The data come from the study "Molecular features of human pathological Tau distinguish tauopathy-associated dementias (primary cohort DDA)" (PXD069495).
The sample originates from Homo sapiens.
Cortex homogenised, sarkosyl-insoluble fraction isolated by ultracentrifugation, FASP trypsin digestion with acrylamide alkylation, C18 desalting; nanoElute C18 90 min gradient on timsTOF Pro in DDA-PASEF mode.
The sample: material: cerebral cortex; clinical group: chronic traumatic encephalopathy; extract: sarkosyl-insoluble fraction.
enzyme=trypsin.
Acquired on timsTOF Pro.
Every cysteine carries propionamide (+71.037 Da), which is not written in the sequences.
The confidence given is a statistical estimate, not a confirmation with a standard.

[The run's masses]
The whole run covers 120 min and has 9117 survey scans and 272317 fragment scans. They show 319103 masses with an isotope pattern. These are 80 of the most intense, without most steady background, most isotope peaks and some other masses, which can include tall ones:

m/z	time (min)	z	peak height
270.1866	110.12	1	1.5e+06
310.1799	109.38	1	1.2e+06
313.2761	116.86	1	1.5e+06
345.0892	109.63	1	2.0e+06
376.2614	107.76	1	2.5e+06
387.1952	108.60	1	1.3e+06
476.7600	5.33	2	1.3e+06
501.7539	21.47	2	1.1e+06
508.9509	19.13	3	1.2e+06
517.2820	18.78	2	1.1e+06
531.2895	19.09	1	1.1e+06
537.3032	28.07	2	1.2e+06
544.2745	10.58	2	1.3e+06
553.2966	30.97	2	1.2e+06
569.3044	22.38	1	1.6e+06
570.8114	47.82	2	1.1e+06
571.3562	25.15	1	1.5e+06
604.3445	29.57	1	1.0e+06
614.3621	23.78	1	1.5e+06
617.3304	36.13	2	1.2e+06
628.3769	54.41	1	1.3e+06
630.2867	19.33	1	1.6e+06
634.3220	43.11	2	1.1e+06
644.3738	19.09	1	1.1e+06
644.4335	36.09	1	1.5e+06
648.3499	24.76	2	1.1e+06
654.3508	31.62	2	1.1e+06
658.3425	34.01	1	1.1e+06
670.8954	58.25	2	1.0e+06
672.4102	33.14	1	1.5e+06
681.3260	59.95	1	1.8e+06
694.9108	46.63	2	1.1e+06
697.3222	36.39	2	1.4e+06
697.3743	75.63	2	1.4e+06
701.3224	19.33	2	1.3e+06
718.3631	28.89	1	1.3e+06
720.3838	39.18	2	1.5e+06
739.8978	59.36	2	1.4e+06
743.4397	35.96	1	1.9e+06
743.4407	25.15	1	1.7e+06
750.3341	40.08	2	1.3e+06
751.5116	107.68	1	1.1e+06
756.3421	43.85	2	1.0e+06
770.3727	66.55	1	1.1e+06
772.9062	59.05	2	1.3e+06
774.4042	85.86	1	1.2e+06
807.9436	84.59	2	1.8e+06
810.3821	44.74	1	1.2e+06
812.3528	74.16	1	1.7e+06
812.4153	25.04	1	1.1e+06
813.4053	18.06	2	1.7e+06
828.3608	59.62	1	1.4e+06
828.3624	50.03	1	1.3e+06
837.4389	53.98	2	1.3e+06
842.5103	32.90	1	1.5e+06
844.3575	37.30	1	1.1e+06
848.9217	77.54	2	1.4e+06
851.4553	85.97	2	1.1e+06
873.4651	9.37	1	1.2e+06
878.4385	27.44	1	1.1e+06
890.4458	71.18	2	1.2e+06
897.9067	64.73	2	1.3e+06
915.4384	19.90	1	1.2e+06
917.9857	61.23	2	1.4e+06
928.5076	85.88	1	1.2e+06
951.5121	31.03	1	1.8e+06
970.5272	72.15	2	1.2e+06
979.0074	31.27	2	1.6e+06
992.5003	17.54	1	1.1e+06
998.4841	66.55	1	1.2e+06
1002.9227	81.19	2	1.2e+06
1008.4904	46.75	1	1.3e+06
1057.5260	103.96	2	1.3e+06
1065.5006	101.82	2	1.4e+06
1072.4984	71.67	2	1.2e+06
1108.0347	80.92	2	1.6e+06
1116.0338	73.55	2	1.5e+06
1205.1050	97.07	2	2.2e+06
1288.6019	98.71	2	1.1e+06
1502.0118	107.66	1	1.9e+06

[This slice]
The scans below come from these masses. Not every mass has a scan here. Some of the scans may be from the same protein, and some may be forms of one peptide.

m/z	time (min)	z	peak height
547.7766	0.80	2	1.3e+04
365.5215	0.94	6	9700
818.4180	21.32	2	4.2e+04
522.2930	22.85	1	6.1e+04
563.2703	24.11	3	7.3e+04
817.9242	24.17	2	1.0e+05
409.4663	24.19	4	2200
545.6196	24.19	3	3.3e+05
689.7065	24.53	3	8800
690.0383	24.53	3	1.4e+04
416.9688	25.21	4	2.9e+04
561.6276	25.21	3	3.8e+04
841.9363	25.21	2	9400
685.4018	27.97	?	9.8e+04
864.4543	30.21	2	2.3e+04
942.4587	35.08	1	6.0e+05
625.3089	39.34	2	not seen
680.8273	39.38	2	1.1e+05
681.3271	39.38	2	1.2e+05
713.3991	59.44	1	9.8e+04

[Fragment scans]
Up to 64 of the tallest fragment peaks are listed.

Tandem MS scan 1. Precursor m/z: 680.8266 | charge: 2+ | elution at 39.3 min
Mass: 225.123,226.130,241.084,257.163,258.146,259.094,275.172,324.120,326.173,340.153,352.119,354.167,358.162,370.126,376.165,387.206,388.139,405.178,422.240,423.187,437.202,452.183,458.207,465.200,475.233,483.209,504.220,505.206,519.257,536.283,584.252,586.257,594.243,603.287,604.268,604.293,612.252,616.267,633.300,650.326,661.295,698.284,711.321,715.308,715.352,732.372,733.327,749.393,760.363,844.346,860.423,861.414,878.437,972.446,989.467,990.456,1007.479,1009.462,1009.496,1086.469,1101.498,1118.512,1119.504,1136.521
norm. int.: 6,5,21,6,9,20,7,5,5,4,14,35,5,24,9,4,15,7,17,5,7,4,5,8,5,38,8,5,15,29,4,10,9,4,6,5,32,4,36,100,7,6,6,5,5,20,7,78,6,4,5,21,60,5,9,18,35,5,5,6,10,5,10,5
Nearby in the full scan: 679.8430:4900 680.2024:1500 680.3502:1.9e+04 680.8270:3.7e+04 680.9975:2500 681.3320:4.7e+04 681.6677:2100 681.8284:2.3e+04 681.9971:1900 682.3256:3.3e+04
Suggested sequence: [-18.0106]-ELEEEVNNFQK - 75%
Annotated peaks: y5 at 650.33, y6 at 749.39, y7 at 878.44, b4 at 483.21, y5-NH3 at 633.30, y8 at 1007.48, b3 at 354.17, b5 at 612.25, y4 at 536.28, int EE-H2O at 241.08, y7-NH3 at 861.41, y6-NH3 at 732.37, int EE at 259.09, y8-NH3 at 990.46, y3 at 422.24, y4-NH3 at 519.26, y9-NH3 at 1119.50, b5-H2O at 594.24, y2-NH3 at 258.15, y8-H2O at 989.47, b4-H2O at 465.20, int NNFQ at 504.22, y2 at 275.17, b6 at 711.32, b9 at 1086.47, b2 at 225.12, a3 at 326.17, int VNNF at 475.23, y9 at 1136.52, y7-H2O at 860.42, int EEV at 358.16, y9-H2O at 1118.51, a5 at 584.25, int EEV-H2O at 340.15

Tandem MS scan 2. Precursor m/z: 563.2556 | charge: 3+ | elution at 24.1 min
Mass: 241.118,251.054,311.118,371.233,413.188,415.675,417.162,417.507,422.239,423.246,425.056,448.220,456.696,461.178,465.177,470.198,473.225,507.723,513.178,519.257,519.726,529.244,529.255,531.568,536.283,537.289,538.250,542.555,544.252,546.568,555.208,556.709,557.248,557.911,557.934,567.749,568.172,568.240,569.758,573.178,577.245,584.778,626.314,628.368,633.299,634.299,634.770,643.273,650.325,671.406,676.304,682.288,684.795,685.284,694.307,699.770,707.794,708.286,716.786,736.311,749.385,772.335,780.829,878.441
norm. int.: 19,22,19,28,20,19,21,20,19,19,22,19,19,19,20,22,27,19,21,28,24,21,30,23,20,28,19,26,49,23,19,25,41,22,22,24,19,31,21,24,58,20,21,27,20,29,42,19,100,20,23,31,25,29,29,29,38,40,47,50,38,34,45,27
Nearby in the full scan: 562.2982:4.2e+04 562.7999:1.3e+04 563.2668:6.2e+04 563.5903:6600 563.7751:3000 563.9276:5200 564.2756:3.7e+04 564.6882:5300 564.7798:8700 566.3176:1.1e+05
Suggested sequence: KKELEEEVNNFQK, carrying an iron(III) ion in place of three protons (+52.911 Da) at an undetermined site - 90%
Annotated peaks: y5 at 650.33, p-H2O 3+ at 557.25, y6 at 749.39, y4-NH3 at 519.26, y7 at 878.44, b5 at 628.37, b8 2+ at 519.73, y4 at 536.28, y5-NH3 at 633.30, b7-H2O 2+ at 461.18, y3 at 422.24

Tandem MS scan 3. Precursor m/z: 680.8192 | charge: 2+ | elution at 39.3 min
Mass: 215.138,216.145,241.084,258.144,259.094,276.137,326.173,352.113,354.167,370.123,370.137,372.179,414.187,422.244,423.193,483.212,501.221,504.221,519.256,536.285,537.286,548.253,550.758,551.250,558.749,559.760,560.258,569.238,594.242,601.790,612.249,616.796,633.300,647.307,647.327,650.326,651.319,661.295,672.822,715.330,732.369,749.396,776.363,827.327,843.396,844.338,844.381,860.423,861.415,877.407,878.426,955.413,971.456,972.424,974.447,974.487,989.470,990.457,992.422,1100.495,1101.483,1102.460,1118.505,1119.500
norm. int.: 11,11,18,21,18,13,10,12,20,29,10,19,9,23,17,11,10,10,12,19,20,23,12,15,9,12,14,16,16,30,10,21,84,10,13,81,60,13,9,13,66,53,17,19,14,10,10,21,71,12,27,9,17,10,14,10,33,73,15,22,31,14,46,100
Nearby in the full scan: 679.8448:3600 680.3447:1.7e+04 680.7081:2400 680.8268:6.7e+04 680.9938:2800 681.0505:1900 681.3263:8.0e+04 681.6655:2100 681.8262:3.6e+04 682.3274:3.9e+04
Relative to scan 2, the neutral mass is about 327.12 Da lighter. Shared peaks include that scan's y3, y4, y5 and y6.
Suggested sequence: ELEEE[-18.0106]VNNFQK - 80% / ELEE[-18.0106]EVNNFQK - 10%
Annotated peaks, assuming the first: y5-NH3 at 633.30, y5 at 650.33, y6-NH3 at 732.37, y6 at 749.40, y9 at 1118.51, y8 at 989.47, y9-NH3 at 1101.48, int EEE[-18.0106] at 370.12, y3 at 422.24, y9-H2O at 1100.50, y2-NH3 at 258.14, y7 at 860.42, b3-H2O at 354.17, y4 at 536.29, b3 at 372.18, int EE at 259.09, int EE[-18.0106] at 241.08, y8-H2O at 971.46, b5-H2O at 594.24, y9-NH3 2+ at 551.25, y9 2+ iso1 at 560.26, y7-NH3 at 843.40, int FQ at 276.14, y9 2+ at 559.76, int EEE[-18.0106]-H2O at 352.11, y4-NH3 at 519.26, y9-H2O 2+ at 550.76, b4-H2O at 483.21, a2 at 215.14, int NNFQ at 504.22, b4 at 501.22, b5 at 612.25, y8-NH3 at 972.42

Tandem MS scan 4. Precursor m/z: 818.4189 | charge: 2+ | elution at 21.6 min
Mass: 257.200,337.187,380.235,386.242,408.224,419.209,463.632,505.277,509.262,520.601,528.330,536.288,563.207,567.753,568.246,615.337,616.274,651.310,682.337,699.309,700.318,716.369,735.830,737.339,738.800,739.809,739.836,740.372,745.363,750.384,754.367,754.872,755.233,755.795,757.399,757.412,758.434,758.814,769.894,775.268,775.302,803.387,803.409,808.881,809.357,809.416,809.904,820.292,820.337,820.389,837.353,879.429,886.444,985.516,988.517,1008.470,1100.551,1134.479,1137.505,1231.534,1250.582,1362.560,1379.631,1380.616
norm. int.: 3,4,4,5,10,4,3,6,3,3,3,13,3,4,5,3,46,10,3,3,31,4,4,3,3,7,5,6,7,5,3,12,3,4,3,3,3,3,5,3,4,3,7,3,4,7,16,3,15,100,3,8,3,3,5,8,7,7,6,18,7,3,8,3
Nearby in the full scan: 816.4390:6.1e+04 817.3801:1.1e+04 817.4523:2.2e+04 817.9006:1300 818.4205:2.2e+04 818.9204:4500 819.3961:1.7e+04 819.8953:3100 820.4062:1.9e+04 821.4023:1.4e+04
Suggested sequence: KKELEEEVN[+0.9840]NFQK - 99%
Annotated peaks: p-NH3 2+ at 809.90, y4 at 536.29, y5 at 651.31, y8 at 1008.47, y11 at 1379.63, y7 at 879.43, b9 at 1100.55, y10 at 1250.58, b12 2+ at 745.36, p-H2O 2+ at 809.42, y9 at 1137.51, b6-NH3 at 740.37, y6 at 750.38, b3 at 386.24, y12 2+ at 754.37, b8 at 985.52, b2 at 257.20, b6 at 757.41, b7 at 886.44

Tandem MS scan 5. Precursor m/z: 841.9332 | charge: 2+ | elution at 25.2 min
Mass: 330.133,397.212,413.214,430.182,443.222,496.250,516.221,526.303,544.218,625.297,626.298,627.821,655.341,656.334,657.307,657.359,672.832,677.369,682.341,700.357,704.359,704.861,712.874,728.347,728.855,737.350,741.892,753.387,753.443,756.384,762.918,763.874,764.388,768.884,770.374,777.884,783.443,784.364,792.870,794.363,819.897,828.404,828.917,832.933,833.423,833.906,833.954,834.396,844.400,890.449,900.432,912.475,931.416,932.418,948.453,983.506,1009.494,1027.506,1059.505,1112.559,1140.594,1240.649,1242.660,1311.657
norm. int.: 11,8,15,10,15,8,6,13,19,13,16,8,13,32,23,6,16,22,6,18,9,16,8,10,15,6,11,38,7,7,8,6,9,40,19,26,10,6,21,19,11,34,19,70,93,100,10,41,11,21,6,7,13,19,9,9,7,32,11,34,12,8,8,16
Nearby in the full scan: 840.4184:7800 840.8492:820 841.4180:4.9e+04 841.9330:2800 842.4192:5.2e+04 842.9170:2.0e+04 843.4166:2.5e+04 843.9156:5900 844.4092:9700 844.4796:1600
Suggested sequence: EAELKEAEKELHEK - 99%
Annotated peaks: p-NH3 2+ at 833.42, p-H2O 2+ at 832.93, b13 2+ at 768.88, b7-H2O at 753.39, y9 at 1112.56, y11 2+ at 677.37, b6 at 700.36, b4 at 443.22, y3 at 413.21, y5 at 655.34, y4 at 526.30, y12 2+ at 741.89, b3 at 330.13, y6 at 783.44, y8 at 983.51, b12 2+ at 704.36, y10 at 1240.65, y7 at 912.48, b8 at 900.43, b6-H2O at 682.34

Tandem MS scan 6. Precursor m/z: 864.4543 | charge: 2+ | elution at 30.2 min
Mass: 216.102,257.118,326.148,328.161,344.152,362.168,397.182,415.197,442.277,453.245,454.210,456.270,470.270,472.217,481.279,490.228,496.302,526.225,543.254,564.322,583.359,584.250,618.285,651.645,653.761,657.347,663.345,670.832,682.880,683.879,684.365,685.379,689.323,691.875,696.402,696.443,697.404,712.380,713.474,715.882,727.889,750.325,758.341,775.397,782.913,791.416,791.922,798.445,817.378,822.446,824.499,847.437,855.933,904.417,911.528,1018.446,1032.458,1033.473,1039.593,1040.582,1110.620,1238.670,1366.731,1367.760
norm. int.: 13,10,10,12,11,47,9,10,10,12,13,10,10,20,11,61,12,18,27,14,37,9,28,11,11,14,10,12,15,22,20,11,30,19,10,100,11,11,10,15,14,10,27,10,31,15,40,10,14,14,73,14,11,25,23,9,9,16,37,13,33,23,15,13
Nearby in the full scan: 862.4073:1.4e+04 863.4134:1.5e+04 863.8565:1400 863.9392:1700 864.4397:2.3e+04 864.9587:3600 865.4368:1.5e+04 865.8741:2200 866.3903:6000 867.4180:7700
Suggested sequence: KAAAQLLQSQAQQSGAQ - 99%
Annotated peaks: b7 at 696.44, b8 at 824.50, y5 at 490.23, y4 at 362.17, b6 at 583.36, b10 at 1039.59, b11 at 1110.62, b16-NH3 2+ at 782.91, y7 at 689.32, y6 at 618.29, y9 at 904.42, b9 at 911.53, b12 at 1238.67, b13 2+ at 683.88, y5-H2O at 472.22, b16 2+ at 791.42, b13 at 1366.73, y8 at 817.38, int QAQ at 328.16, b5-NH3 at 453.25, y4-H2O at 344.15, p-NH3 2+ at 855.93, int QSQA at 415.20, b9 2+ at 456.27, b5 at 470.27, a5 at 442.28, y10 at 1032.46

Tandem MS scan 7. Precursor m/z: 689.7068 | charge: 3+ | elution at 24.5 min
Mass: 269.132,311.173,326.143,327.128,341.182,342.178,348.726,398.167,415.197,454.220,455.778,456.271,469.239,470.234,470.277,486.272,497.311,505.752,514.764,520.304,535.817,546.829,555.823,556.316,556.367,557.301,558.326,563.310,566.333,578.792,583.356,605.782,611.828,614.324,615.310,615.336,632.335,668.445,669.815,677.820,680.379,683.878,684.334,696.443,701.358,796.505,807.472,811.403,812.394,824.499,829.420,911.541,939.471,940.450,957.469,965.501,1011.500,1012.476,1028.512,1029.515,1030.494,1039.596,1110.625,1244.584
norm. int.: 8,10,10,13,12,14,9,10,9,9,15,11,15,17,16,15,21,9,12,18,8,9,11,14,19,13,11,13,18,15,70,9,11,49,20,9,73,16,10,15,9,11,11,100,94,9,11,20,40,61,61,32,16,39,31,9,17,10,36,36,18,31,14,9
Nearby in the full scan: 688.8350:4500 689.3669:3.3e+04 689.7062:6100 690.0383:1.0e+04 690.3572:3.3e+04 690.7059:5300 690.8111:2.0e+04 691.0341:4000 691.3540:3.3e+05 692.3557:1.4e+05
Compared with scan 6, the neutral mass is about 339.20 Da heavier. Shared peaks include scan 6's b6, b7, b8, b9, b9 2+, b10, b11 and b13 2+. Moved by the same mass: that scan's y4 to 701.36 (y7 here), y5 to 829.42 (y8 here), y6 to 957.47 (y9 here), y7 to 1028.51 (y10 here).
Suggested sequence: KAAAQLLQSQAQQSGAQQT[-18.0106]K - 85%
Annotated peaks: b7 at 696.44, y7 at 701.36, b6 at 583.36, y8 at 829.42, b8 at 824.50, y6 at 614.32, y8-NH3 at 812.39, y9-NH3 at 940.45, y10 iso1 at 1029.52, y10 at 1028.51, b9 at 911.54, b10 at 1039.60, y9 at 957.47, y8-H2O at 811.40, b10 2+ at 520.30, b6-NH3 at 566.33, y9-H2O 2+ at 470.23, y10-NH3 at 1011.50, b5 at 470.28, a7 at 668.45, y9-H2O at 939.47, y11 2+ at 578.79, y13-NH3 2+ at 677.82, y4-NH3 at 469.24, y4 at 486.27, y7-H2O 2+ at 342.18, b11 at 1110.63, y5 at 557.30, y10 2+ at 514.76, y3-NH3 at 341.18, b9 2+ at 456.27, b13 2+ at 683.88, y7-NH3 at 684.33, b11 2+ at 555.82, b8-NH3 at 807.47, y10-H2O 2+ at 505.75, a8 at 796.51, int QSQA at 415.20, b7 2+ at 348.73

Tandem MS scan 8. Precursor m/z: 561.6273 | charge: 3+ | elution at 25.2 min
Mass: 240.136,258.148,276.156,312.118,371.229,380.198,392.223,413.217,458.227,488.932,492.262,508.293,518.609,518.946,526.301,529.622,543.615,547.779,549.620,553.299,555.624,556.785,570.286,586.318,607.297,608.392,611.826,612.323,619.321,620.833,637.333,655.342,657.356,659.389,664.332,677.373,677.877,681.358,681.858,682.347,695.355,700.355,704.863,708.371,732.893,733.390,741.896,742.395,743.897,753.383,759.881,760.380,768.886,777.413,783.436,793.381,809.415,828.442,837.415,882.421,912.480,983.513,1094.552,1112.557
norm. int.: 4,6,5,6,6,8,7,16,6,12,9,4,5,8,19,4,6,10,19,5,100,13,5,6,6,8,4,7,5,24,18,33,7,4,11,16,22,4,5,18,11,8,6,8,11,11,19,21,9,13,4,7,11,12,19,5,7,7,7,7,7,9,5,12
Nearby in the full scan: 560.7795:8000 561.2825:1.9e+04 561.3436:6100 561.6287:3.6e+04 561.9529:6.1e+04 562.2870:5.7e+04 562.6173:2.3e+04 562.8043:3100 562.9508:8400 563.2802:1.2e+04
The same neutral mass as scan 5, at another charge and at about the same time. Recurring here: that scan's y4, y5, y6, y7, y8, y9, y11 2+ and y12 2+.
Suggested sequence: EAELKEAEKELHEK - 99%
Annotated peaks: p-H2O 3+ at 555.62, y5 at 655.34, y10 2+ at 620.83, y11 2+ iso1 at 677.88, y12 2+ iso1 at 742.40, y4 at 526.30, y6 at 783.44, y12 2+ at 741.90, y5-H2O at 637.33, b6-H2O at 682.35, y3 at 413.22, y11 2+ at 677.37, b7-H2O at 753.38, y9 2+ at 556.79, y13 2+ at 777.41, y9 at 1112.56, b13 2+ at 768.89, y12-NH3 2+ at 733.39, y12-H2O 2+ at 732.89, b12-H2O 2+ at 695.36, y9-H2O 2+ at 547.78, y8 at 983.51, y8 2+ at 492.26, b6 at 700.36, y13 3+ iso1 at 518.95, y10-NH3 2+ at 612.32, y7 at 912.48, b13-H2O 2+ iso1 at 760.38, b8-H2O at 882.42, y6 2+ at 392.22, y2-H2O at 258.15, int KEAE at 458.23, b3-H2O at 312.12, int ELK at 371.23, b10-H2O 2+ at 570.29, b5-H2O at 553.30, y9-H2O at 1094.55, y2 at 276.16, y13 3+ at 518.61, y10-H2O 2+ at 611.83, b13-H2O 2+ at 759.88, y4-H2O at 508.29

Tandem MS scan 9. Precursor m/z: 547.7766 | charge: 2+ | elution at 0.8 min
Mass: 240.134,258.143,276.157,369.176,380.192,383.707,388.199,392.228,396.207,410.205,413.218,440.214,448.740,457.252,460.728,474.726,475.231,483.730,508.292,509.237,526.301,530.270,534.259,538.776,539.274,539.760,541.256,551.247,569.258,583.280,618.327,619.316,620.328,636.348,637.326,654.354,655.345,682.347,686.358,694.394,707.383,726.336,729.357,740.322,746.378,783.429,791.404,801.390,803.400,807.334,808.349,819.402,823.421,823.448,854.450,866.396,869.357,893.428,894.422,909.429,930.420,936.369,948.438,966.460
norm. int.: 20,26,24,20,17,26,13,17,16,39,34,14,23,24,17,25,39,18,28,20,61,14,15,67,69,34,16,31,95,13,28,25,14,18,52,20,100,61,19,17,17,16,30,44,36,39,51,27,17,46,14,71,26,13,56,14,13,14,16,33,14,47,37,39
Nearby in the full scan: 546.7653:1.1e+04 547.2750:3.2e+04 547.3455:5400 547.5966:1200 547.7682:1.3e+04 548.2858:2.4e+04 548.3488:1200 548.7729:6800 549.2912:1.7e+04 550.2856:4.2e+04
Suggested sequence: EAE[-18.0106]KELHEK - 45% / E[-18.0106]AEKELHEK - 45%
Annotated peaks, assuming the first: y5 at 655.35, b5 at 569.26, b7 at 819.40, p-NH3 2+ at 539.27, p-H2O 2+ at 538.78, y4 at 526.30, b6 at 682.35, y5-H2O at 637.33, a7 at 791.40, y6 at 783.43, b7 2+ at 410.21, b8 at 948.44, y3 at 413.22, b5-H2O at 551.25, y4-H2O at 508.29, b7-H2O at 801.39, y2-H2O at 258.14, y6-NH3 2+ at 383.71, b8 2+ at 474.73, y2 at 276.16, int E[-18.0106]K at 240.13, int E[-18.0106]KE at 369.18, int ELHE at 509.24, int ELH at 380.19, y6 2+ at 392.23, b4 at 440.21, b8-H2O at 930.42

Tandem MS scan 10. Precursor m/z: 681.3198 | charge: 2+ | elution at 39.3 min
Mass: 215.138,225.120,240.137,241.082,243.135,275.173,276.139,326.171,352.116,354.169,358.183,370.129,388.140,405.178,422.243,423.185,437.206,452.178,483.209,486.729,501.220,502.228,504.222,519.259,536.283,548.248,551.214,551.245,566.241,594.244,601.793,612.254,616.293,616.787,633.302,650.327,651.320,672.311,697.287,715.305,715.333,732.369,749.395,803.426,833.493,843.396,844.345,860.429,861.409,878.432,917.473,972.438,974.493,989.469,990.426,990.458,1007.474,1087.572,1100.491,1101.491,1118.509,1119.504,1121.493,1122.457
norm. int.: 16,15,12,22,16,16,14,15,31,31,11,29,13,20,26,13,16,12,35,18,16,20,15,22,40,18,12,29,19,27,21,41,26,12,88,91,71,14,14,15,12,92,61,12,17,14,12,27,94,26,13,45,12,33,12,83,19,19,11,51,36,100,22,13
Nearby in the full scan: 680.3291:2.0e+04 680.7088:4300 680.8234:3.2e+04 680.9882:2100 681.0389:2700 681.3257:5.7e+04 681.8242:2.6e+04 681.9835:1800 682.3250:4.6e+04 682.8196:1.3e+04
Suggested sequence: unidentified

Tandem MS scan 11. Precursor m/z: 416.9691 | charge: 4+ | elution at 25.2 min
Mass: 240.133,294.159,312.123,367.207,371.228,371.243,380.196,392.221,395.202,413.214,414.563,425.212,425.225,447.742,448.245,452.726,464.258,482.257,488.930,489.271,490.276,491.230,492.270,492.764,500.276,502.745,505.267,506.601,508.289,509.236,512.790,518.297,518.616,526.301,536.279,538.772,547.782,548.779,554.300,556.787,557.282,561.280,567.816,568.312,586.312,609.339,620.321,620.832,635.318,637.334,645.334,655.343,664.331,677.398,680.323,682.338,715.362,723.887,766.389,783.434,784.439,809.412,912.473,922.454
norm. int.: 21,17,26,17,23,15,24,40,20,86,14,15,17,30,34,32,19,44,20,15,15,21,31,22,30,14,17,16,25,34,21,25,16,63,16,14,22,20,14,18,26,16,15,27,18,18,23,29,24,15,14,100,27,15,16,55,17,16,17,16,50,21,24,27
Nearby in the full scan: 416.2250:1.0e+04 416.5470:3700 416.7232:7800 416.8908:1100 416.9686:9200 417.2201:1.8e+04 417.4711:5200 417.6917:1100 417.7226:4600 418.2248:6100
Compared with scan 5, the neutral mass is about 18.00 Da lighter. The peaks in common include scan 5's y3, y4, y5, y6 and y7. Moved by the same mass: that scan's b3 to 312.12, b6 to 682.34.
Suggested sequence: [-18.0106]-EAELKEAEKELHEK - 75%
Annotated peaks: y5 at 655.34, y3 at 413.21, y4 at 526.30, b6 at 682.34, y6 2+ at 392.22, int ELHE at 509.24, y7-H2O 2+ iso1 at 448.25, y8 2+ at 492.27, y7-H2O 2+ at 447.74, int ELKE at 500.28, y10 2+ at 620.83, b6-H2O at 664.33, b3 at 312.12, y4-H2O at 508.29, int ELH at 380.20, y7 at 912.47, int ELK at 371.23, y9-H2O 2+ at 547.78, y3-H2O at 395.20, y9 2+ at 556.79, y6 at 783.43, b10-H2O 2+ at 561.28, y13 3+ at 518.62, b5-NH3 at 536.28, y5-H2O at 637.33

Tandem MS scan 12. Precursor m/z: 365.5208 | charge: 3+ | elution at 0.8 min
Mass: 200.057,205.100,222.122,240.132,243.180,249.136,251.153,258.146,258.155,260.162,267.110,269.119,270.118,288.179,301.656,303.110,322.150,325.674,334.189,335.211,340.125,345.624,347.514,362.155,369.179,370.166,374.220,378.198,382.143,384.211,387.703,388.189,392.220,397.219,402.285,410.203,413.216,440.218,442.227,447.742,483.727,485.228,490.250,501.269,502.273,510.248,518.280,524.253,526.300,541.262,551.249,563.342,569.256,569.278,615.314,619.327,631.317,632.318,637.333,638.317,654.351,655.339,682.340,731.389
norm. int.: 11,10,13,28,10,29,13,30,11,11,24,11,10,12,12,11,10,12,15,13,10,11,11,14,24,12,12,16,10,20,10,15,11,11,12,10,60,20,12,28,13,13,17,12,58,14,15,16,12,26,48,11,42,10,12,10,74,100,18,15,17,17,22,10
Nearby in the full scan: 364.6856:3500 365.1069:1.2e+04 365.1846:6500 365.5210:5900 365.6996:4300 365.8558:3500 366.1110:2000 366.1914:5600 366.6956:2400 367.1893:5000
Relative to scan 5, this peptide measures about 588.31 Da lighter. Shared peaks include that scan's y3, y4 and y5. Moved by the same mass, divided by the ion's charge: scan 5's b12 2+ to 410.20 (b7 2+ here), y12 2+ to 447.74 (y7 2+ here).
Suggested sequence: EAE[-18.0106]KELHEK - 65% / E[-18.0106]AEKELHEK - 20% / EAEKE[-18.0106]LHEK - 5%
Annotated peaks, assuming the first: y3 at 413.22, b5-H2O at 551.25, b5 at 569.26, y2-H2O at 258.15, y7 2+ at 447.74, a5 at 541.26, int E[-18.0106]KE at 369.18, b6 at 682.34, b4 at 440.22, y5-H2O at 637.33, y5 at 655.34, y5-NH3 at 638.32, y4 at 526.30, y6 2+ at 392.22, b7 2+ at 410.20

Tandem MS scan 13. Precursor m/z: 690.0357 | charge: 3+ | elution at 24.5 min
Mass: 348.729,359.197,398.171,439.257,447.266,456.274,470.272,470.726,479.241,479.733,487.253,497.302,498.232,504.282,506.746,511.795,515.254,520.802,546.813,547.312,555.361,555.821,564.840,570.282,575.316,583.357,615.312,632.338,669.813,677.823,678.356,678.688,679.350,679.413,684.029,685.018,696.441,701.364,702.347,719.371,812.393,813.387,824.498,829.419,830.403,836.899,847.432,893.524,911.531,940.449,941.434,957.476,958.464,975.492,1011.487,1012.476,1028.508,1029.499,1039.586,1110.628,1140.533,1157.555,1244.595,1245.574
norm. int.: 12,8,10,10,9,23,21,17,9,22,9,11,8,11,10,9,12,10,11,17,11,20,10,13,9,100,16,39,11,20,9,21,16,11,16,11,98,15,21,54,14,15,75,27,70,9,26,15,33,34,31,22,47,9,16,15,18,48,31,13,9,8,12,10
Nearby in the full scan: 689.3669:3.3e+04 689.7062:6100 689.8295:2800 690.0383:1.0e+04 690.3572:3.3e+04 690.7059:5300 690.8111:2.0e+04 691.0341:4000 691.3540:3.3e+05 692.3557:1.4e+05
Suggested sequence: KAAAQLLQSQAQ[-17.0265]QSGAQQTK - 40% / KAAAQLLQSQAQQ[-17.0265]SGAQQTK - 35%
Annotated peaks, assuming the first: b6 at 583.36, b7 at 696.44, b8 at 824.50, y8-NH3 at 830.40, y7 at 719.37, y10 at 1029.50, y9 at 958.46, y6 at 632.34, y9-H2O at 940.45, b9 at 911.53, b10 at 1039.59, y9-NH3 at 941.43, y8-H2O at 829.42, y8 at 847.43, b9 2+ at 456.27, y9 2+ at 479.73, b5 at 470.27, y7-NH3 at 702.35, b11 2+ at 555.82, y13-H2O 2+ at 677.82, y9-H2O 2+ at 470.73, b11-NH3 2+ at 547.31, y10-H2O at 1011.49, p-H2O 3+ at 684.03, y6-NH3 at 615.31, y7-H2O at 701.36, b9-H2O at 893.52, y10-NH3 at 1012.48, b11 at 1110.63, y11-H2O 2+ at 570.28, y10 2+ at 515.25, y12 at 1244.60, b7 2+ at 348.73, a6 at 555.36, b7-NH3 at 679.41, b11-H2O 2+ at 546.81, y4 at 504.28, int SQAQ[-17.0265] at 398.17, y10-NH3 2+ at 506.75, y11-NH3 at 1140.53, y5 at 575.32, b9-H2O 2+ at 447.27, y4-NH3 at 487.25, b10-NH3 2+ at 511.80, y3-NH3 at 359.20, y11 at 1157.56

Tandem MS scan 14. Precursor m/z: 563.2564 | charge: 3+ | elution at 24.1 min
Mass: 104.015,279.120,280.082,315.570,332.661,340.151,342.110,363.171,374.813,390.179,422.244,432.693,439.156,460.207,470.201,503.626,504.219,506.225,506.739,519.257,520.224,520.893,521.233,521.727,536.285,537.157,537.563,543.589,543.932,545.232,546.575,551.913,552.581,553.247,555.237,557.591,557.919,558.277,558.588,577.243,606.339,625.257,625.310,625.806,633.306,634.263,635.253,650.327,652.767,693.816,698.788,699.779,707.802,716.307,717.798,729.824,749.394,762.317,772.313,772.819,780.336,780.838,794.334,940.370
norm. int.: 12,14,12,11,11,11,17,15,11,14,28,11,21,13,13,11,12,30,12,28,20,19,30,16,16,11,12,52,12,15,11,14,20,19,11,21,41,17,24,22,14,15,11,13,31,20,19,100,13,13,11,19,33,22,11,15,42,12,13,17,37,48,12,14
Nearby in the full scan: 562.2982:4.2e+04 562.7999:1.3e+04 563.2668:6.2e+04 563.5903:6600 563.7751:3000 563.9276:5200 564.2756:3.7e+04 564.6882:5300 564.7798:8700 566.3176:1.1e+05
The same precursor as scan 2 and at about the same time. A modification may sit on another residue here, which would move the fragments between the two sites. Recurring here: that scan's y3, y4, y5 and y6.
Suggested sequence: KKELEEEVNNFQK and an iron(III) ion in place of three protons (+52.911 Da), position not fixed by the fragments - 90%
Annotated peaks: y5 at 650.33, y12 2+ iso1 at 780.84, y6 at 749.39, y12 2+ at 780.34, y5-NH3 at 633.31, y3 at 422.24, y4-NH3 at 519.26, p-NH3 3+ at 557.59, b3 at 439.16, y4 at 536.29, b10-NH3 2+ at 625.26, int NFQ at 390.18, b12-H2O 2+ at 762.32, y10 2+ at 625.31, b11-NH3 2+ at 698.79

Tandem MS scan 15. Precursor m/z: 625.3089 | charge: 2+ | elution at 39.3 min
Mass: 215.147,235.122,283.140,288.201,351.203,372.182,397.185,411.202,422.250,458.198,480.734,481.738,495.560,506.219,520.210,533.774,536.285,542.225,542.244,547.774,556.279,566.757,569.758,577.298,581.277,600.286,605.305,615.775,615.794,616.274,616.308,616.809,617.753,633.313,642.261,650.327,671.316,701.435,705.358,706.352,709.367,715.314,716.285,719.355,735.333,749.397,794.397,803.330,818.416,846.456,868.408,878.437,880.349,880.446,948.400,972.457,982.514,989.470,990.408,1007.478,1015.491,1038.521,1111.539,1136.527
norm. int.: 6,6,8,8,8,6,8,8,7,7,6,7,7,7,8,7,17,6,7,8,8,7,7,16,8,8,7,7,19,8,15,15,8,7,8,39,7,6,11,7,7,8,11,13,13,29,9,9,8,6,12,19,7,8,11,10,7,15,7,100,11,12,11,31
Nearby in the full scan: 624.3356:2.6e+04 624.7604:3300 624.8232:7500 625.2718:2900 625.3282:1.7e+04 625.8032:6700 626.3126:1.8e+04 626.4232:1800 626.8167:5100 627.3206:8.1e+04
Relative to scan 2, this peptide measures about 438.14 Da lighter. The peaks in common include scan 2's y4, y5, y6 and y7.
Suggested sequence: LEEEVNNFQK - 99%
Annotated peaks: y8 at 1007.48, y5 at 650.33, y9 at 1136.53, y6 at 749.40, y7 at 878.44, y4 at 536.29, p-H2O 2+ at 616.31, p-H2O 2+ iso1 at 616.81, y8-H2O at 989.47, b5 at 600.29, b3 at 372.18

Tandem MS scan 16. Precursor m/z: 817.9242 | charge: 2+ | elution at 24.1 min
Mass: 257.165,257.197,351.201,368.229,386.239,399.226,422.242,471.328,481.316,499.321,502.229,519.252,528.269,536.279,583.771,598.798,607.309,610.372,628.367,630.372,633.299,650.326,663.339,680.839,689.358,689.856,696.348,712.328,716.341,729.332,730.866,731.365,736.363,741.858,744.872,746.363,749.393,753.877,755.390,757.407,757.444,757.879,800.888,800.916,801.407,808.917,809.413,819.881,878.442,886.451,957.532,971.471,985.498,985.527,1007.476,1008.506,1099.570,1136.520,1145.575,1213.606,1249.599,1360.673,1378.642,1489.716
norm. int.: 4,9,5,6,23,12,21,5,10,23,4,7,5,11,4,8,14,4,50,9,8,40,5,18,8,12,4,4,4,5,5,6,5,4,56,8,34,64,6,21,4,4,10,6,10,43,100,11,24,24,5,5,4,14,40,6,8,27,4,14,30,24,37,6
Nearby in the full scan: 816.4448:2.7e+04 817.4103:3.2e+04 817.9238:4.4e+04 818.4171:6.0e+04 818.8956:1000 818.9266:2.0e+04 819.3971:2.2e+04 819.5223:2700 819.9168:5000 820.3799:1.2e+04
Relative to scan 4, this peptide measures about 0.99 Da lighter. The peaks in common include that scan's b2, b3, b6, b7, b8 and y4. Shifted by that mass, divided by the ion's charge: scan 4's b9 to 1099.57, b12 2+ to 744.87, y5 to 650.33, y6 to 749.39, y7 to 878.44.
Suggested sequence: KKELEEEVNNFQK - 99%
Annotated peaks: p-NH3 2+ at 809.41, y12 2+ at 753.88, b12 2+ at 744.87, b5 at 628.37, p-H2O 2+ at 808.92, y8 at 1007.48, y5 at 650.33, y11 at 1378.64, y6 at 749.39, y10 at 1249.60, y9 at 1136.52, y7 at 878.44, b7 at 886.45, b11 at 1360.67, b4 at 499.32, b3 at 386.24, b6 at 757.41, y3 at 422.24, b11 2+ at 680.84, b8 at 985.53, b10 2+ at 607.31, b10 at 1213.61, y4 at 536.28, b4-H2O at 481.32, b2 at 257.20, b10-NH3 2+ at 598.80, b9 at 1099.57, y5-NH3 at 633.30, y4-NH3 at 519.25, b3-H2O at 368.23, y12-NH3 at 1489.72, b12-NH3 2+ at 736.36, a4 at 471.33

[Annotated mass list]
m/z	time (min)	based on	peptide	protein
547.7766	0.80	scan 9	EAE[-18.0106]KELHEK (site uncertain)	SEPTIN11 (or a close relative)
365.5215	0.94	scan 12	EAE[-18.0106]KELHEK (site uncertain)	SEPTIN11 (or a close relative)
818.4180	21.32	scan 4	KKELEEEVN[+0.9840]NFQK	SEPTIN11
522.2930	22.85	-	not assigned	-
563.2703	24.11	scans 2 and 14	KKELEEEVNNFQK, carrying an iron(III) ion in place of three protons (+52.911 Da) at an undetermined site	SEPTIN11
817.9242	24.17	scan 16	KKELEEEVNNFQK	SEPTIN11
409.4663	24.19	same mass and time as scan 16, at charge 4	KKELEEEVNNFQK	SEPTIN11
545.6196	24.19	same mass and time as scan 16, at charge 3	KKELEEEVNNFQK	SEPTIN11
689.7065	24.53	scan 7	KAAAQLLQSQAQQSGAQQT[-18.0106]K	SEPTIN11
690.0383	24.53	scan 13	KAAAQLLQSQAQ[-17.0265]QSGAQQTK (only a guess)	SEPTIN11, if the peptide is right
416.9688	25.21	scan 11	[-18.0106]-EAELKEAEKELHEK (uncertain)	SEPTIN11 (or a close relative), if the peptide is right
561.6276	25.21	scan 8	EAELKEAEKELHEK	SEPTIN11 (or a close relative)
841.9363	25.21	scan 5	EAELKEAEKELHEK	SEPTIN11 (or a close relative)
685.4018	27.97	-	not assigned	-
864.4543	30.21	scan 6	KAAAQLLQSQAQQSGAQ	SEPTIN11
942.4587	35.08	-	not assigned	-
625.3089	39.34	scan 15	LEEEVNNFQK	SEPTIN11
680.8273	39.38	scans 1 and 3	ELEEE[-18.0106]VNNFQK (site uncertain)	SEPTIN11
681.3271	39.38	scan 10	not assigned	-
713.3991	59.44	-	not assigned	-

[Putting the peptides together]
- Scans 2, 3, 4, 5, 6, 7, 8, 9, 12, 14, 15 and 16: 7 peptides of Septin-11 (SEPTIN11, Q9NVA2). These scans cover residues 353-366, 385-397 and 399-418 of its 429 residues. 2 of the peptides could also come from a close relative. Scans 1, 11 and 13 may belong here too.